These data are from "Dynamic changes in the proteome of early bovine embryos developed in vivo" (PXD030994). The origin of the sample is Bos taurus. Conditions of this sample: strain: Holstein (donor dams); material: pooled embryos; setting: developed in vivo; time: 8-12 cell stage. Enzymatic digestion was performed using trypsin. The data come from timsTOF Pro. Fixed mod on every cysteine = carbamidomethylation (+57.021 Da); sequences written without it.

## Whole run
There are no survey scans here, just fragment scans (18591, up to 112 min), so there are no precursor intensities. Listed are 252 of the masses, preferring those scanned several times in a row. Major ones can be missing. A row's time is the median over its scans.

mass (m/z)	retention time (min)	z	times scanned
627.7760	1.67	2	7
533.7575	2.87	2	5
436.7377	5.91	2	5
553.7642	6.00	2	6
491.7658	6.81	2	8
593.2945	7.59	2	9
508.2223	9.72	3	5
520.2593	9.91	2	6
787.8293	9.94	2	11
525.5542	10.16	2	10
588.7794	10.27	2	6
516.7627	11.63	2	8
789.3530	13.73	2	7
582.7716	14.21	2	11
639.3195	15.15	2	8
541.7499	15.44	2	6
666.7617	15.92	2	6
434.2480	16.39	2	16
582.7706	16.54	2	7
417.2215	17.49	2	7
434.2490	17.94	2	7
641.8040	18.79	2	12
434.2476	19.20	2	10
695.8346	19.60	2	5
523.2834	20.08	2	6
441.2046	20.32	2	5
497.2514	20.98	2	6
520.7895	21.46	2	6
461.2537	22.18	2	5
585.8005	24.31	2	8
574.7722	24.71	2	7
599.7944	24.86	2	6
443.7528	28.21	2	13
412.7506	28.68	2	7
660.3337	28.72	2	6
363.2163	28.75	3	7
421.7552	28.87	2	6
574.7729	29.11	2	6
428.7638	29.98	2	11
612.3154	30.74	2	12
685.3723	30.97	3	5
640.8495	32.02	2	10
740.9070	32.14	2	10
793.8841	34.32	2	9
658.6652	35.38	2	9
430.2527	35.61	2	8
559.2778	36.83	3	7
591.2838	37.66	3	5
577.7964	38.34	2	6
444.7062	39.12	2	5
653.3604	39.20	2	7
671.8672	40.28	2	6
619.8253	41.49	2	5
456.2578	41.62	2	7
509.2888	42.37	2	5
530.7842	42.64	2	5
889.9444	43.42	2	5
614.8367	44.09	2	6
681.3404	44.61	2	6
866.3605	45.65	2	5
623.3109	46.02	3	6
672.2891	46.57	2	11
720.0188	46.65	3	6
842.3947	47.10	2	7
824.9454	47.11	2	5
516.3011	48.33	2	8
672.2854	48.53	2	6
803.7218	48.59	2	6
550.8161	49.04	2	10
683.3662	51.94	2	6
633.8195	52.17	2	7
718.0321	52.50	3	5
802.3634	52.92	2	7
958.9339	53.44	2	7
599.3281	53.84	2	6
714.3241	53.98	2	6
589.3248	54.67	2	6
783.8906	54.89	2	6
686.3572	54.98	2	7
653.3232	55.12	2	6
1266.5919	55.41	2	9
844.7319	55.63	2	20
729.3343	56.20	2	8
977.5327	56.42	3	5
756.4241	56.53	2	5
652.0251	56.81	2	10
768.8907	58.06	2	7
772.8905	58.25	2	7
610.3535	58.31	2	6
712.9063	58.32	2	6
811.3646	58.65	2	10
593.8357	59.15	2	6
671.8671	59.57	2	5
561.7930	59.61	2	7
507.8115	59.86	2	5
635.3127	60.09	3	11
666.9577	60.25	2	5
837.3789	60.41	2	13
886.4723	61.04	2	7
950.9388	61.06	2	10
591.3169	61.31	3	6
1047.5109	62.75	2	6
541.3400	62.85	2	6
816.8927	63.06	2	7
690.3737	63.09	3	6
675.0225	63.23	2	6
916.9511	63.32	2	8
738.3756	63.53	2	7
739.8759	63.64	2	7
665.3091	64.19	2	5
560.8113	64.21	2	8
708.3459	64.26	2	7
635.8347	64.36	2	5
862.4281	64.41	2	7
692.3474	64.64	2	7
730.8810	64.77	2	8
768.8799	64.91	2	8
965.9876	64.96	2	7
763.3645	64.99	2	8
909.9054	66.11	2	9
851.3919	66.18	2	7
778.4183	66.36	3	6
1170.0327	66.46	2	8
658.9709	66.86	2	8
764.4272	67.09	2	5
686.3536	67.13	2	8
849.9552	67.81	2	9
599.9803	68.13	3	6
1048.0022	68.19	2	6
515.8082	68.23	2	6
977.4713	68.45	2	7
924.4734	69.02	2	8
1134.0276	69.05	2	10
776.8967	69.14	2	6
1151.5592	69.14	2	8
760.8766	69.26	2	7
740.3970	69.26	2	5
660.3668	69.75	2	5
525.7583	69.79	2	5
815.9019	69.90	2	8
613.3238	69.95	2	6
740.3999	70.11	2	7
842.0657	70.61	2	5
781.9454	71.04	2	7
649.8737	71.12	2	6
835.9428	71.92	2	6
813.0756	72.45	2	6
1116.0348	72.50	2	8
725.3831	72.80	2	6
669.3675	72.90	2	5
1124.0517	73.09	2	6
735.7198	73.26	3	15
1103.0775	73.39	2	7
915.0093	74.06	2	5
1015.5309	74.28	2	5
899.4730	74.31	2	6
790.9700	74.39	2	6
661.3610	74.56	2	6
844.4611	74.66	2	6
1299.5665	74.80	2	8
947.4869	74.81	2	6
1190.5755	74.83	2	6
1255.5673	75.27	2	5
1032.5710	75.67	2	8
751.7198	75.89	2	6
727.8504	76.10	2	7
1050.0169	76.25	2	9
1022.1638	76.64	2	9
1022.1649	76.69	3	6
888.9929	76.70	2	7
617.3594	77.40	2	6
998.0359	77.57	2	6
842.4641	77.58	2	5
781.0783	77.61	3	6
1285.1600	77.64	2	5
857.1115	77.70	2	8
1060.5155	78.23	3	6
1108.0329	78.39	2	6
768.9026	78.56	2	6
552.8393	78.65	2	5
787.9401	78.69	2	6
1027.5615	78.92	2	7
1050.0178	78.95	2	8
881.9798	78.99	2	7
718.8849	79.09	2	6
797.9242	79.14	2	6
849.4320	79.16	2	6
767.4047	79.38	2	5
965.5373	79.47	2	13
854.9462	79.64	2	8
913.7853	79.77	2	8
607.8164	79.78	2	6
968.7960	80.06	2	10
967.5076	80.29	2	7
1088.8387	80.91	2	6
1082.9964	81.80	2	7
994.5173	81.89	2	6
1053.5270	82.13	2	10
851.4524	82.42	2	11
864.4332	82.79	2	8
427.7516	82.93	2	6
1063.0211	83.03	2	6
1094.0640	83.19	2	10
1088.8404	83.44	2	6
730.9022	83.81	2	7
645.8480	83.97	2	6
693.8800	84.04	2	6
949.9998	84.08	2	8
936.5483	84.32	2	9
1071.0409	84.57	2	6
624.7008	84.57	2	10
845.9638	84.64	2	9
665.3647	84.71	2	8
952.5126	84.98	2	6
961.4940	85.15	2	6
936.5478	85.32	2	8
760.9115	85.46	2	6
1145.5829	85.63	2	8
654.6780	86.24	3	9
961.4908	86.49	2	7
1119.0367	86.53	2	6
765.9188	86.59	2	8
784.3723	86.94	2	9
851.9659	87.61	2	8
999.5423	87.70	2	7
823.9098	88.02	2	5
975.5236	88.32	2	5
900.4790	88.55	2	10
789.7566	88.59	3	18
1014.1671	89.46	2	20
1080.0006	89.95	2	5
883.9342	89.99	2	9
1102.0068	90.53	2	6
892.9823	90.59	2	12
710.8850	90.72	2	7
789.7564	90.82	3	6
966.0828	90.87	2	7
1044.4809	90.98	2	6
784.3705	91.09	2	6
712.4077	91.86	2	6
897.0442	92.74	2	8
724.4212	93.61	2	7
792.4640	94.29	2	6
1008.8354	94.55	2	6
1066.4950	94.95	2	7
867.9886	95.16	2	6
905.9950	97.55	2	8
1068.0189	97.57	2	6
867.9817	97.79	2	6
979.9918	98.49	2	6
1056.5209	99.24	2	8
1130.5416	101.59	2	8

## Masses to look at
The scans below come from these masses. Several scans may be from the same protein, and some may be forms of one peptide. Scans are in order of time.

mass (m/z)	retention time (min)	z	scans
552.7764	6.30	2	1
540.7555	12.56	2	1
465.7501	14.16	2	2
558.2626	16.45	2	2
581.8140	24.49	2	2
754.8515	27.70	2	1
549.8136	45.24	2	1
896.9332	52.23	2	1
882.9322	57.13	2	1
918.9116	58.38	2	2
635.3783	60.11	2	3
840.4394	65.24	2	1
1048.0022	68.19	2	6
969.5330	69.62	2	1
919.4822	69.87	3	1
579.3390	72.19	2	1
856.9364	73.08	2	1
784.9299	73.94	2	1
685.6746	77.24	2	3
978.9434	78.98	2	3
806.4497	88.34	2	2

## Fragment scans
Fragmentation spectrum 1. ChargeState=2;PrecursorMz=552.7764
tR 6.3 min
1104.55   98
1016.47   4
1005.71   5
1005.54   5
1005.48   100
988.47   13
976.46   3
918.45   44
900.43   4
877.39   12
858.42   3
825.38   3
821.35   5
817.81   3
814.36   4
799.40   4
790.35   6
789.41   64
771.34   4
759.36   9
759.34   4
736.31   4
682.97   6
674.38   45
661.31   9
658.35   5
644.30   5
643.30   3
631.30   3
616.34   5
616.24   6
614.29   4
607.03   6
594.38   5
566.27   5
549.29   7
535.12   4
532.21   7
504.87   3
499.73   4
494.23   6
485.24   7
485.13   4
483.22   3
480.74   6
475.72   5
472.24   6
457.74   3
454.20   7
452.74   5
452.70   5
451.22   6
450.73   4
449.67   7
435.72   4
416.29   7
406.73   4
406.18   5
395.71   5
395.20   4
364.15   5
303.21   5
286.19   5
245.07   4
Likeliest peptide: VSEDEELRK
Conf.: secure
Also possible: none
What each peak is: 286.19 is y2-NH3; 303.21 is y2; 395.20 is y6 2+; 416.29 is y3; 450.73 is y7-H2O 2+; 494.23 is y8-H2O 2+; 674.38 is y5; 789.41 is y6; 900.43 is y7-H2O; 918.45 is y7; 988.47 is y8-NH3; 1005.48 is y8; 1104.55 is precursor

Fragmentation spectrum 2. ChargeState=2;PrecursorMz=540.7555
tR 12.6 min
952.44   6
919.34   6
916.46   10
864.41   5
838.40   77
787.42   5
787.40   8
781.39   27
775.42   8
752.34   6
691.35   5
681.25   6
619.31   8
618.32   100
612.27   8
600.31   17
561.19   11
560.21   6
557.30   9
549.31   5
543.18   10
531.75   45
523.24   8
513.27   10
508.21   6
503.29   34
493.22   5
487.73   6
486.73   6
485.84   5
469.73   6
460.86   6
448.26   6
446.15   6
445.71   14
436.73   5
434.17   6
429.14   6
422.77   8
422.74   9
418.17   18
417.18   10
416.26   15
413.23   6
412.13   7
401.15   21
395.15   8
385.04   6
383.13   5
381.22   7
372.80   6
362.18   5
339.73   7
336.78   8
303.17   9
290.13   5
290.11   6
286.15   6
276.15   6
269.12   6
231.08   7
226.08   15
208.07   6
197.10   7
Likeliest peptide: QNGYDSLQR
Conf.: secure
Also possible: none
What each peak is: 226.08 is b2-NH3; 286.15 is y2-NH3; 303.17 is y2; 416.26 is y3; 503.29 is y4; 531.75 is precursor-H2O 2+; 560.21 is b5-H2O; 561.19 is b5-NH3; 600.31 is y5-H2O; 618.32 is y5; 781.39 is y6; 838.40 is y7; 952.44 is y8

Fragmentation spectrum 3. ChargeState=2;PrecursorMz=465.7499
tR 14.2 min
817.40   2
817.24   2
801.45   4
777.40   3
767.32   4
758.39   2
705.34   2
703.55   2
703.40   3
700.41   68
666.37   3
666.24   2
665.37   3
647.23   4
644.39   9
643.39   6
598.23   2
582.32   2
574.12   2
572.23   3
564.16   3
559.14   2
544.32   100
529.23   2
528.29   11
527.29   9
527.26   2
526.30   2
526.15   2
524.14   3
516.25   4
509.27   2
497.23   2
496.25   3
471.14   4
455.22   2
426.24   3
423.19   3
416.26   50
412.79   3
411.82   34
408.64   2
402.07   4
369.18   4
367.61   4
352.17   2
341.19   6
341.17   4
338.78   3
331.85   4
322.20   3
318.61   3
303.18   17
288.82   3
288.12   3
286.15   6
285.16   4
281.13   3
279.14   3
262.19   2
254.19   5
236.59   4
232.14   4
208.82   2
Likeliest peptide: ETGVQIAGR
Conf.: secure
Also possible: none
What each peak is: 232.14 is y2; 285.16 is int GVQ; 286.15 is y3-NH3; 288.12 is b3; 303.18 is y3; 322.20 is y6 2+; 369.18 is b4-H2O; 416.26 is y4; 497.23 is b5-H2O; 527.29 is y5-NH3; 544.32 is y5; 643.39 is y6; 700.41 is y7; 801.45 is y8

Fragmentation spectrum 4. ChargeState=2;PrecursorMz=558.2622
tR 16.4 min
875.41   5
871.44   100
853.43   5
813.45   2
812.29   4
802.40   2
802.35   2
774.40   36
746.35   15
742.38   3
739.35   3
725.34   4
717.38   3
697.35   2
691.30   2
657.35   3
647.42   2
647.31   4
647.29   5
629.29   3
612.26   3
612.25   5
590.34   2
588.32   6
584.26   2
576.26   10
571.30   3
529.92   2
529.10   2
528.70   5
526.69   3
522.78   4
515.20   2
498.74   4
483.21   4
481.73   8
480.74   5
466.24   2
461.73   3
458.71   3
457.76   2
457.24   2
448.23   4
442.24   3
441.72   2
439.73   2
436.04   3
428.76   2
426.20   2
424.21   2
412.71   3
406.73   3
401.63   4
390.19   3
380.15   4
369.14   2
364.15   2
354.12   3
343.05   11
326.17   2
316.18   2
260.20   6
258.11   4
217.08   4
Likeliest peptide: DEPGEQAELK
Conf.: probable
Also possible: none
What each peak is: 217.08 is a2; 258.11 is int EQ; 260.20 is y2; 571.30 is y5-NH3; 717.38 is y6; 774.40 is y7; 853.43 is y8-H2O; 871.44 is y8

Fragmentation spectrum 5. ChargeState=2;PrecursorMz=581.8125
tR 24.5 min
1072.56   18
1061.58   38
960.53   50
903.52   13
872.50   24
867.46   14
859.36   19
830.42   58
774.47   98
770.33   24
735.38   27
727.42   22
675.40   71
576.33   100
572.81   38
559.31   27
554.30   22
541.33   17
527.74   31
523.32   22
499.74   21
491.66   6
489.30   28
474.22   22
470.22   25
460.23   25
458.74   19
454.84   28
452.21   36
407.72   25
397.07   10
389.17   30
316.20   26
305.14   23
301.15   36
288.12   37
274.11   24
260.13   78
Likeliest peptide: TTGEVVSGVVSK
Conf.: probable
Also possible: none
What each peak is: 260.13 is b3; 288.12 is int TGE; 389.17 is b4; 470.22 is b5-H2O; 489.30 is y5; 559.31 is y6-NH3; 572.81 is precursor-H2O 2+; 576.33 is y6; 675.40 is y7; 774.47 is y8; 830.42 is b9; 903.52 is y9; 960.53 is y10; 1061.58 is y11

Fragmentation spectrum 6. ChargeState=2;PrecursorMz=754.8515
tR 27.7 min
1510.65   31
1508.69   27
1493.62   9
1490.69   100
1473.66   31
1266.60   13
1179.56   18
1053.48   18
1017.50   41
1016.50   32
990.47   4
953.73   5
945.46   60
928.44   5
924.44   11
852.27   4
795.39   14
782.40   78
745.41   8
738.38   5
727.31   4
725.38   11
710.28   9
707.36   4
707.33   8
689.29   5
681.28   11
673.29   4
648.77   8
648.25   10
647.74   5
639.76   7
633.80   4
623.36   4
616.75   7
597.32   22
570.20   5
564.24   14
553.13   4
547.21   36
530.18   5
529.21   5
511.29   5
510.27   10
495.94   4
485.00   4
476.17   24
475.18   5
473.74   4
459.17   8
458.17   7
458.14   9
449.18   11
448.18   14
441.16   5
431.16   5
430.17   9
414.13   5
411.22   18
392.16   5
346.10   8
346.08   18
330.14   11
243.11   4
Likeliest peptide: QNSYAYGQSVTYK
Conf.: secure
Also possible: none
What each peak is: 330.14 is b3; 411.22 is y3; 476.17 is b4-NH3; 547.21 is b5-NH3; 564.24 is b5; 597.32 is y5; 633.80 is y11 2+; 707.36 is y6-H2O; 710.28 is b6-NH3; 725.38 is y6; 727.31 is b6; 782.40 is y7; 928.44 is y8-NH3; 945.46 is y8; 1016.50 is y9; 1179.56 is y10; 1266.60 is y11; 1508.69 is precursor

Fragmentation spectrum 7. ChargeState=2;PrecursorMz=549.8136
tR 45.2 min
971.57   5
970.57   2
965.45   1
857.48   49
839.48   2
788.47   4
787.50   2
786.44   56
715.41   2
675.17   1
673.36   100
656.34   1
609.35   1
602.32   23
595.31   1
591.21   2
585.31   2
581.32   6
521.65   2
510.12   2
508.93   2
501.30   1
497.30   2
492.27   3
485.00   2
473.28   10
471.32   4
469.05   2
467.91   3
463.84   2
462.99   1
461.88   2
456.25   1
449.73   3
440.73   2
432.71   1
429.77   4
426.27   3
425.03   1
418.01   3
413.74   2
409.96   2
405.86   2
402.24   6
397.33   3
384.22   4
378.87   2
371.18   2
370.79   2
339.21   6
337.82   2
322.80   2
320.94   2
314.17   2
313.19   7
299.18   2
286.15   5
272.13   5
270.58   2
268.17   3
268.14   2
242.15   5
Likeliest peptide: GALALAEAVQR
Conf.: secure
Also possible: none
What each peak is: 242.15 is b3; 286.15 is y2-NH3; 313.19 is b4; 314.17 is int LAE; 402.24 is y3; 426.27 is b5; 456.25 is y4-NH3; 473.28 is y4; 497.30 is b6; 585.31 is y5-NH3; 602.32 is y5; 656.34 is y6-NH3; 673.36 is y6; 786.44 is y7; 839.48 is y8-H2O; 857.48 is y8; 970.57 is y9

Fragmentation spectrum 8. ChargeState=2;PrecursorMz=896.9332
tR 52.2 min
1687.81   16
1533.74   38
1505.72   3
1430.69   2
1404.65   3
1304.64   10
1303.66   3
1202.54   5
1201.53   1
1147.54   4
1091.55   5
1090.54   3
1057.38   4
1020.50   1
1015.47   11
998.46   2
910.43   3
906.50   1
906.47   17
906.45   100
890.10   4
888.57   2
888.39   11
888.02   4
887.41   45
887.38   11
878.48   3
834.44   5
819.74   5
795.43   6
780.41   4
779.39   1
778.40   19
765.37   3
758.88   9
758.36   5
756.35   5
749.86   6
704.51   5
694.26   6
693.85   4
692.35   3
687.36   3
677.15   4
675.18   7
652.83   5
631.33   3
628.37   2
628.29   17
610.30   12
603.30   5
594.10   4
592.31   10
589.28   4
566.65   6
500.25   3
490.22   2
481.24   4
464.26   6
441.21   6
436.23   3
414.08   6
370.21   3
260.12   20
Likeliest peptide: LEEAGGATSAQIEM[+15.9949]NKK
Conf.: probable
Also possible: none
What each peak is: 260.12 is int ATS; 610.30 is y11-NH3 2+; 628.29 is b7; 778.40 is y6; 887.41 is b10; 906.47 is y7; 998.46 is b11-NH3; 1015.47 is b11; 1404.65 is b14; 1533.74 is y15-NH3

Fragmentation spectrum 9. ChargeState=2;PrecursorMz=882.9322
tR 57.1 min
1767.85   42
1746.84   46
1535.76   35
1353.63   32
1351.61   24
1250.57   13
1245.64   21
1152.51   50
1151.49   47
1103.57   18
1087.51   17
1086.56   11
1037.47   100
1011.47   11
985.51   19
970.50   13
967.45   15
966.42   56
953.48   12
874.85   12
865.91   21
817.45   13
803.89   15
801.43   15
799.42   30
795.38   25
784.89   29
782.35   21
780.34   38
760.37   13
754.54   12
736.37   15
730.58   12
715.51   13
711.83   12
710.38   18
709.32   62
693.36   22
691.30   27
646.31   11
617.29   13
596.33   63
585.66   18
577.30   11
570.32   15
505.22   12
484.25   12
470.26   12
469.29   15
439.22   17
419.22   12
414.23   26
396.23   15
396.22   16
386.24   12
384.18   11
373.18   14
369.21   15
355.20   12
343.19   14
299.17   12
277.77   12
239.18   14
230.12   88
Likeliest peptide: SAALATVNAWAEQTGM[+15.9949]K
Conf.: secure
Also possible: none
What each peak is: 230.12 is b3; 343.19 is b4; 386.24 is a5; 396.23 is b5-H2O; 414.23 is b5; 596.33 is b7-H2O; 617.29 is y11-NH3 2+; 691.30 is y6-H2O; 709.32 is y6; 710.38 is b8-H2O; 711.83 is y13 2+; 780.34 is y7; 795.38 is y15-NH3 2+; 799.42 is b9; 803.89 is y15 2+; 966.42 is y8; 985.51 is b10; 1037.47 is y9; 1087.51 is y10-CH4SO; 1151.49 is y10; 1152.51 is y10 13C; 1250.57 is y11; 1351.61 is y12; 1535.76 is y14

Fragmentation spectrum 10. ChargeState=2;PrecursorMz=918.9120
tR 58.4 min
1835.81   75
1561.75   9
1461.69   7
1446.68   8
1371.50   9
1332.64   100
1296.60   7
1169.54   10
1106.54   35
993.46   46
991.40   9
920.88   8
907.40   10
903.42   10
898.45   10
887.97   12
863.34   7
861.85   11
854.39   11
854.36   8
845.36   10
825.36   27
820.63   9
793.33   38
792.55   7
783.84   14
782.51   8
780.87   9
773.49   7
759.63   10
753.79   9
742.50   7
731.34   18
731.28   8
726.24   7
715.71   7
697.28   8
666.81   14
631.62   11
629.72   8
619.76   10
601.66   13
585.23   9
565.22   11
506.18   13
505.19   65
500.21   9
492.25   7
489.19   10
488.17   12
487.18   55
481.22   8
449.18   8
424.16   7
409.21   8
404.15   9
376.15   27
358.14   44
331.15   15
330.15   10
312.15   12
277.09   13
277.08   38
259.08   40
Likeliest peptide: EM[+15.9949]VEPELSIEVCEEK
Conf.: secure
Also possible: none
What each peak is: 259.08 is b2-H2O; 277.08 is b2; 358.14 is b3-H2O; 376.15 is b3; 487.18 is b4-H2O; 505.19 is b4; 565.22 is y4; 666.81 is y11 2+; 731.28 is b6; 731.34 is y12 2+; 780.87 is y13 2+; 793.33 is y6; 854.39 is y14 2+; 993.46 is y8; 1106.54 is y9; 1332.64 is y11; 1461.69 is y12

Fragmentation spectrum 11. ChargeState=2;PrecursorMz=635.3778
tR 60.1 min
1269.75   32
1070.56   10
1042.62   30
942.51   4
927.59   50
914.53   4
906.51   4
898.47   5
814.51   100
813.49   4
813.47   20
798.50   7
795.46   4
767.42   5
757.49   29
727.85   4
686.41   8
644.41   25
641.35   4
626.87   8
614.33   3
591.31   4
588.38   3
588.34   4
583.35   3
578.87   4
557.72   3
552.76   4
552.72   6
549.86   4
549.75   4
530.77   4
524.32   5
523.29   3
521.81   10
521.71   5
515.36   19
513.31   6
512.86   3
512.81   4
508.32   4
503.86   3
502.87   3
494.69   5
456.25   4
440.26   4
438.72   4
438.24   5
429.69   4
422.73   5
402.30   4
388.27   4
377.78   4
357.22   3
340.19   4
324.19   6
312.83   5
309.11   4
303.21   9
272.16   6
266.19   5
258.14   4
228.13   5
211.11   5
Likeliest peptide: NLDIGLELVRK
Conf.: secure
Also possible: none
What each peak is: 228.13 is b2; 303.21 is y2; 438.24 is b4-H2O; 456.25 is b4; 512.81 is y9-H2O 2+; 513.31 is y9-NH3 2+; 515.36 is y4; 521.81 is y9 2+; 626.87 is precursor-NH3 2+; 644.41 is y5; 757.49 is y6; 814.51 is y7; 927.59 is y8; 1042.62 is y9; 1269.75 is precursor

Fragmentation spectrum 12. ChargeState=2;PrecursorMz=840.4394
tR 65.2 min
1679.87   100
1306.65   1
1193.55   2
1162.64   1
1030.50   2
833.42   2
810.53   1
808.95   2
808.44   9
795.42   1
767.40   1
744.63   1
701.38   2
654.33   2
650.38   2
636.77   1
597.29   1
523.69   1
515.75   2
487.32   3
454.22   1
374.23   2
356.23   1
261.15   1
Likeliest peptide: M[+15.9949]AALDREVQYLLNK
Conf.: probable
Also possible: none
What each peak is: 261.15 is y2; 356.23 is y3-H2O; 374.23 is y3; 454.22 is b5-CH4SO; 487.32 is y4; 515.75 is b9 2+; 597.29 is b10 2+; 650.38 is y5; 767.40 is b13 2+; 808.44 is precursor-CH4SO 2+; 1030.50 is b9; 1162.64 is y9; 1193.55 is b10; 1306.65 is b11; 1679.87 is precursor

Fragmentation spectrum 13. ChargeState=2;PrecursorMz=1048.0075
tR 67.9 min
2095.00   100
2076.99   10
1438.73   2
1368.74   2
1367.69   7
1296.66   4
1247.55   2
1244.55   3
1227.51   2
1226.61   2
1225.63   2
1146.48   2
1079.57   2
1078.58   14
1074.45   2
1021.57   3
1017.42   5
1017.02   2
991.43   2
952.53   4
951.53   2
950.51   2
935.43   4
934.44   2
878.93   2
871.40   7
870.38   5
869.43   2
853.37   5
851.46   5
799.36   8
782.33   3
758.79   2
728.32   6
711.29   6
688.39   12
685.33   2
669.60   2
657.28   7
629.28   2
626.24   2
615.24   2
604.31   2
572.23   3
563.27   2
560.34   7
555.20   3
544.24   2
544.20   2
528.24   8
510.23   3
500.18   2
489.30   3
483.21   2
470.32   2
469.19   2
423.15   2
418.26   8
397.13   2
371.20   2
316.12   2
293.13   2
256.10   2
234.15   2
Likeliest peptide: NINADEAAAM[+15.9949]GAVYQAAALSK
Conf.: secure
Also possible: none
What each peak is: 234.15 is y2; 418.26 is y4; 489.30 is y5; 510.23 is b5-H2O; 528.24 is b5; 560.34 is y6; 604.31 is y12-H2O 2+; 657.28 is b6; 688.39 is y7; 711.29 is b7-NH3; 728.32 is b7; 782.33 is b8-NH3; 799.36 is b8; 851.46 is y8; 853.37 is b9-NH3; 870.38 is b9; 934.44 is y19 2+; 950.51 is y9; 1017.42 is b10; 1021.57 is y10; 1074.45 is b11; 1078.58 is y11; 1225.63 is y12; 1227.51 is b13-NH3; 1244.55 is b13; 1296.66 is y13; 1367.69 is y14; 1438.73 is y15; 2095.00 is precursor

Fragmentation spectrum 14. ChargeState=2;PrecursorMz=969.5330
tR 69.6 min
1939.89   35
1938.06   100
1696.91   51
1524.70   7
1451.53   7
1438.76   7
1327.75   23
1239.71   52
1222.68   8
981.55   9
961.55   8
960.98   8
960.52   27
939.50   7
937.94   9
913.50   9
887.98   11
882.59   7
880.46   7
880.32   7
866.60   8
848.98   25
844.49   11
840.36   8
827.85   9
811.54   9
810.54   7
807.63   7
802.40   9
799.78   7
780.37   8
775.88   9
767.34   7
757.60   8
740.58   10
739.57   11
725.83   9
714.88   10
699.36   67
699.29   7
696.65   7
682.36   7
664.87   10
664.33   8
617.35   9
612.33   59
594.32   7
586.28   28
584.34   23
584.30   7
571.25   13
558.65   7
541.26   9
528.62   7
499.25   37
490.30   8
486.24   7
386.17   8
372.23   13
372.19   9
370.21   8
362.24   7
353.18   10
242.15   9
Likeliest peptide: LQQEISPALNNLQQTLK
Conf.: probable
Also possible: none
What each peak is: 242.15 is b2; 353.18 is b3-NH3; 370.21 is b3; 386.17 is int QQE; 499.25 is b4; 584.34 is a5; 594.32 is b5-H2O; 612.33 is b5; 617.35 is y5; 699.36 is b6; 844.49 is y7; 848.98 is y15 2+; 960.52 is precursor-H2O 2+; 1222.68 is y11-NH3; 1239.71 is y11; 1696.91 is y15; 1938.06 is precursor

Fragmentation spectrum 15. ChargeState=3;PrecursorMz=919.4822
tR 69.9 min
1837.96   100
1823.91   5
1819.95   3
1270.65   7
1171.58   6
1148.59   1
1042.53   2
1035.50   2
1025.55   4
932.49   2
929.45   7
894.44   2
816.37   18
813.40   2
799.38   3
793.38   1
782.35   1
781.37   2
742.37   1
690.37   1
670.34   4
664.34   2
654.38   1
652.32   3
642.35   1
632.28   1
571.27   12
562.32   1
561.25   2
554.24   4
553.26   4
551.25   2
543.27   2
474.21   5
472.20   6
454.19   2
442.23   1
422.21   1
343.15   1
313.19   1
Likeliest peptide: unknown

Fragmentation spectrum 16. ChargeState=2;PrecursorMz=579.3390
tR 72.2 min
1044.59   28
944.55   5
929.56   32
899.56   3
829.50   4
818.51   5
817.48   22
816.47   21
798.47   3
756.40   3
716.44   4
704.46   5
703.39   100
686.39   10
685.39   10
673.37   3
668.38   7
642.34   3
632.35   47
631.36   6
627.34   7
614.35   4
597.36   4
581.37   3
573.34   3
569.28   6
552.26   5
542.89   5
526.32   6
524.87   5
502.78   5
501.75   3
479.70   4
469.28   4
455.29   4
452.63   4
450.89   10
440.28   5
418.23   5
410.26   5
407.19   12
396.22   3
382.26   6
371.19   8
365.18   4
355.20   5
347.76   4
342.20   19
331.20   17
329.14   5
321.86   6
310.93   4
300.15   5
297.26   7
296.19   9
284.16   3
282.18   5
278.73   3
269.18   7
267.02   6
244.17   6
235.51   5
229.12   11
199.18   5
Likeliest peptide: LDLLATLSSPK
Conf.: secure
Also possible: none
What each peak is: 244.17 is y2; 331.20 is y3; 342.20 is b3; 418.23 is y4; 455.29 is b4; 526.32 is b5; 614.35 is y6-H2O; 632.35 is y6; 685.39 is y7-H2O; 703.39 is y7; 798.47 is y8-H2O; 816.47 is y8; 817.48 is y8 13C; 929.56 is y9; 1044.59 is y10

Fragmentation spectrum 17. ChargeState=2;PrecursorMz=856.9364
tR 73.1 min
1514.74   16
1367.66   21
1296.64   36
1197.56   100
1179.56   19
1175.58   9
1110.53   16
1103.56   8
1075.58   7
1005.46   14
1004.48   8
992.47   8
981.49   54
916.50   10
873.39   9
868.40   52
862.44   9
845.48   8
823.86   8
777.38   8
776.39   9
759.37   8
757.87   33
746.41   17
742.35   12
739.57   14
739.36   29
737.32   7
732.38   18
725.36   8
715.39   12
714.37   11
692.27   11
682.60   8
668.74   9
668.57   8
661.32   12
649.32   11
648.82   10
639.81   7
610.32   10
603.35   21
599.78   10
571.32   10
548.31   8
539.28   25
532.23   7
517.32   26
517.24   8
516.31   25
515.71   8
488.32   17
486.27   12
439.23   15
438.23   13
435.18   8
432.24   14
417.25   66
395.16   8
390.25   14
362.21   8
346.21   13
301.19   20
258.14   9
Likeliest peptide: VVFAVSELEEATYQK
Conf.: secure
Also possible: none
What each peak is: 258.14 is y2-NH3; 346.21 is b3; 417.25 is b4; 438.23 is y3; 488.32 is a5; 516.31 is b5; 539.28 is y4; 603.35 is b6; 610.32 is y5; 639.81 is y11-H2O 2+; 648.82 is y11 2+; 649.32 is y11 2+ 13C; 732.38 is b7; 739.36 is y6; 757.87 is y13 2+; 845.48 is b8; 868.40 is y7; 981.49 is y8; 1103.56 is b10; 1110.53 is y9; 1179.56 is y10-H2O; 1197.56 is y10; 1296.64 is y11; 1367.66 is y12; 1514.74 is y13

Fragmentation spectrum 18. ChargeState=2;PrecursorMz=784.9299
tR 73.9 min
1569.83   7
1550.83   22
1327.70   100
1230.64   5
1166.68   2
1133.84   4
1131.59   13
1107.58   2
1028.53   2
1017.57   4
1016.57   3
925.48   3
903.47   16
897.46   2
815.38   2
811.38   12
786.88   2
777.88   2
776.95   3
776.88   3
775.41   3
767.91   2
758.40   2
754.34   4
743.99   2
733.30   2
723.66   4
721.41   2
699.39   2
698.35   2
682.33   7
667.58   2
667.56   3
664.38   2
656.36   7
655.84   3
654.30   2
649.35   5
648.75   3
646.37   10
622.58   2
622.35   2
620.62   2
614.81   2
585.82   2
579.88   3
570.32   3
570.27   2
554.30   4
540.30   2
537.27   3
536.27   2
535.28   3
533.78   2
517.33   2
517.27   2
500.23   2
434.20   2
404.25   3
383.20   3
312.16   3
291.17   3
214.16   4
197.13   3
Likeliest peptide: QLPVDIQEEILSGK
Conf.: secure
Also possible: none
What each peak is: 197.13 is int PV; 214.16 is a2; 291.17 is y3; 312.16 is int PVD; 404.25 is y4; 517.33 is y5; 535.28 is b5-H2O; 536.27 is b5-NH3; 646.37 is y6; 649.35 is b6-NH3; 655.84 is y12-NH3 2+; 682.33 is int PVDIQE; 758.40 is y7-NH3; 775.41 is y7; 903.47 is y8; 1016.57 is y9; 1017.57 is y9 13C; 1131.59 is y10; 1230.64 is y11; 1327.70 is y12

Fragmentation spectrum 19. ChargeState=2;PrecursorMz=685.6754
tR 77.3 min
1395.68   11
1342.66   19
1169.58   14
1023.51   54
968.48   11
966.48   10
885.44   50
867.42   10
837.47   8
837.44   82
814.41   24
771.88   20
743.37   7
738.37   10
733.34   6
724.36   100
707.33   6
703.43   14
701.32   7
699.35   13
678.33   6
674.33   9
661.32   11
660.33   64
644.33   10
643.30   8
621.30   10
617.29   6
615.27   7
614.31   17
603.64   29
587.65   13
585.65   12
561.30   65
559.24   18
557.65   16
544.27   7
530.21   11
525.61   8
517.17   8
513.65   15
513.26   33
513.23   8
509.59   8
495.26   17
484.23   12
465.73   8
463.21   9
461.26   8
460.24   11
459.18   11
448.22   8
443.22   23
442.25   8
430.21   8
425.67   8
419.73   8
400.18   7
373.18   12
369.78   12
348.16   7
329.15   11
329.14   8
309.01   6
Likeliest peptide: none found
Part of the spectrum fits: ALQEAFPGAFGELYTQNAK, charge 3, m/z 685.67; its peaks: 513.26 is b5; 561.30 is y5; 660.33 is b6; 724.36 is y6; 814.41 is b8; 837.44 is y7; 885.44 is b9; 966.48 is y8; 1023.51 is y9; 1395.68 is y13

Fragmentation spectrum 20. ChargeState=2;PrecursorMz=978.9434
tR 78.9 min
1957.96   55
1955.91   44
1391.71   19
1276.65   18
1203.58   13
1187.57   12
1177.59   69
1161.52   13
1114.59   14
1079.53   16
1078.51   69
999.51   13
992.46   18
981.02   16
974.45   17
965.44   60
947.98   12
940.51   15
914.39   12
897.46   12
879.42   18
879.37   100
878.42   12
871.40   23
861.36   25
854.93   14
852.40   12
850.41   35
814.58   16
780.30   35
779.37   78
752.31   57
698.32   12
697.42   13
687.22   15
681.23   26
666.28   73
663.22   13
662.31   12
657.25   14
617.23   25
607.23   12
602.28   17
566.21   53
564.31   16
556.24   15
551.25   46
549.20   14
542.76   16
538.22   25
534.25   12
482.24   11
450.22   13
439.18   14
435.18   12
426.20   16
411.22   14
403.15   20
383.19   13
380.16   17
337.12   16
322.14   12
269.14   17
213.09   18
Likeliest peptide: DTEGYDVVLDAIDTM[+15.9949]QR
Conf.: secure
Also possible: none
What each peak is: 403.15 is b4; 450.22 is y3; 538.22 is a5; 551.25 is y4; 566.21 is b5; 663.22 is b6-H2O; 666.28 is y5; 681.23 is b6; 752.31 is a7; 779.37 is y6; 780.30 is b7; 850.41 is y7; 861.36 is b8-H2O; 879.37 is b8; 965.44 is y8; 974.45 is b9-H2O; 992.46 is b9; 1078.51 is y9; 1177.59 is y10; 1276.65 is y11; 1391.71 is y12

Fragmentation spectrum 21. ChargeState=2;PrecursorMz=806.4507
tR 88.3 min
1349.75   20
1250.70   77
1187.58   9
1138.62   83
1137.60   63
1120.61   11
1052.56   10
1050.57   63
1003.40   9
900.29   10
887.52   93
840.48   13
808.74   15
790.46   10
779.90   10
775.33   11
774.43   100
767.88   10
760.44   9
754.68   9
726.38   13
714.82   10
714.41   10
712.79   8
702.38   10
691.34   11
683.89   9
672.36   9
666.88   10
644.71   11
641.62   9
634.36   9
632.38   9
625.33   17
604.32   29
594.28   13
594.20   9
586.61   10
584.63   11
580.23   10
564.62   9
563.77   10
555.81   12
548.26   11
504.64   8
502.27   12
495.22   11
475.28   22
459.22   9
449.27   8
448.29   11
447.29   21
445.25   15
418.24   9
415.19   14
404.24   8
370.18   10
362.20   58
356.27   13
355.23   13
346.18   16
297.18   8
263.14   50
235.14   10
Likeliest peptide: YVVLSYLGLLSQEK
Conf.: secure
Also possible: none
What each peak is: 235.14 is a2; 263.14 is b2; 362.20 is b3; 604.32 is y5; 666.88 is y12-NH3 2+; 774.43 is y7; 887.52 is y8; 1050.57 is y9; 1137.60 is y10; 1250.70 is y11; 1349.75 is y12

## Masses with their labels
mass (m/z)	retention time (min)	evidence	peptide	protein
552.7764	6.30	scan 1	VSEDEELRK	TDRKH
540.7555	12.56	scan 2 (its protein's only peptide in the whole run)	QNGYDSLQR	CRLF3 (rests on one peptide)
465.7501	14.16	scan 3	ETGVQIAGR	MTHFD1
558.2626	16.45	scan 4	DEPGEQAELK	HYOU1
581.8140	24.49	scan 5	TTGEVVSGVVSK	CKAP5
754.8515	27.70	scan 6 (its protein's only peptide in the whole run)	QNSYAYGQSVTYK	CD55 (rests on one peptide)
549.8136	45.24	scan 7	GALALAEAVQR	MTHFD1
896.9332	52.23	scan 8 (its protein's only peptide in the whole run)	LEEAGGATSAQIEM[+15.9949]NKK	MYH2 (or a close relative) (rests on one peptide)
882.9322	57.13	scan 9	SAALATVNAWAEQTGM[+15.9949]K	CKAP5
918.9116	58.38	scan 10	EM[+15.9949]VEPELSIEVCEEK	CKAP5
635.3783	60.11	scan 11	NLDIGLELVRK	TDRKH
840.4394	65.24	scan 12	M[+15.9949]AALDREVQYLLNK	HYOU1
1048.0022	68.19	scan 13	NINADEAAAM[+15.9949]GAVYQAAALSK	HYOU1
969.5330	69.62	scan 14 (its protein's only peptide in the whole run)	LQQEISPALNNLQQTLK	LAMA3 (rests on one peptide)
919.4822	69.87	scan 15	unassigned	-
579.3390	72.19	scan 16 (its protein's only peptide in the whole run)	LDLLATLSSPK	TMEM143 (rests on one peptide)
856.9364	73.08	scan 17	VVFAVSELEEATYQK	GDAP2
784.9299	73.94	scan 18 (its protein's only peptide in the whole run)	QLPVDIQEEILSGK	POLI (rests on one peptide)
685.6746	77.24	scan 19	unassigned	-
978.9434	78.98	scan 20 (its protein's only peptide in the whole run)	DTEGYDVVLDAIDTM[+15.9949]QR	PLEKHG1 (rests on one peptide)
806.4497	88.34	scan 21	YVVLSYLGLLSQEK	BCL2L13

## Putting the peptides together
- Scans 1 and 11: 2 peptides of Tudor and KH domain-containing protein (TDRKH, A0AAA9SM86). These scans cover residues 194-202 and 496-506 of its 577 residues.
- Scans 3 and 7: 2 peptides of C-1-tetrahydrofolate synthase, cytoplasmic (MTHFD1, A4FUD0). These scans cover residues 158-166 and 794-804 of its 935 residues.
- Scans 4, 12 and 13: 3 peptides of Hypoxia up-regulated protein 1 (HYOU1, A0A3Q1MJM1). These scans cover residues 455-475, 661-670 and 942-955 of its 1049 residues.
- Scans 5, 9 and 10: 3 peptides of Cytoskeleton-associated protein 5 (CKAP5, A0AAA9T894). These scans cover residues 85-96, 581-595 and 959-975 of its 2031 residues.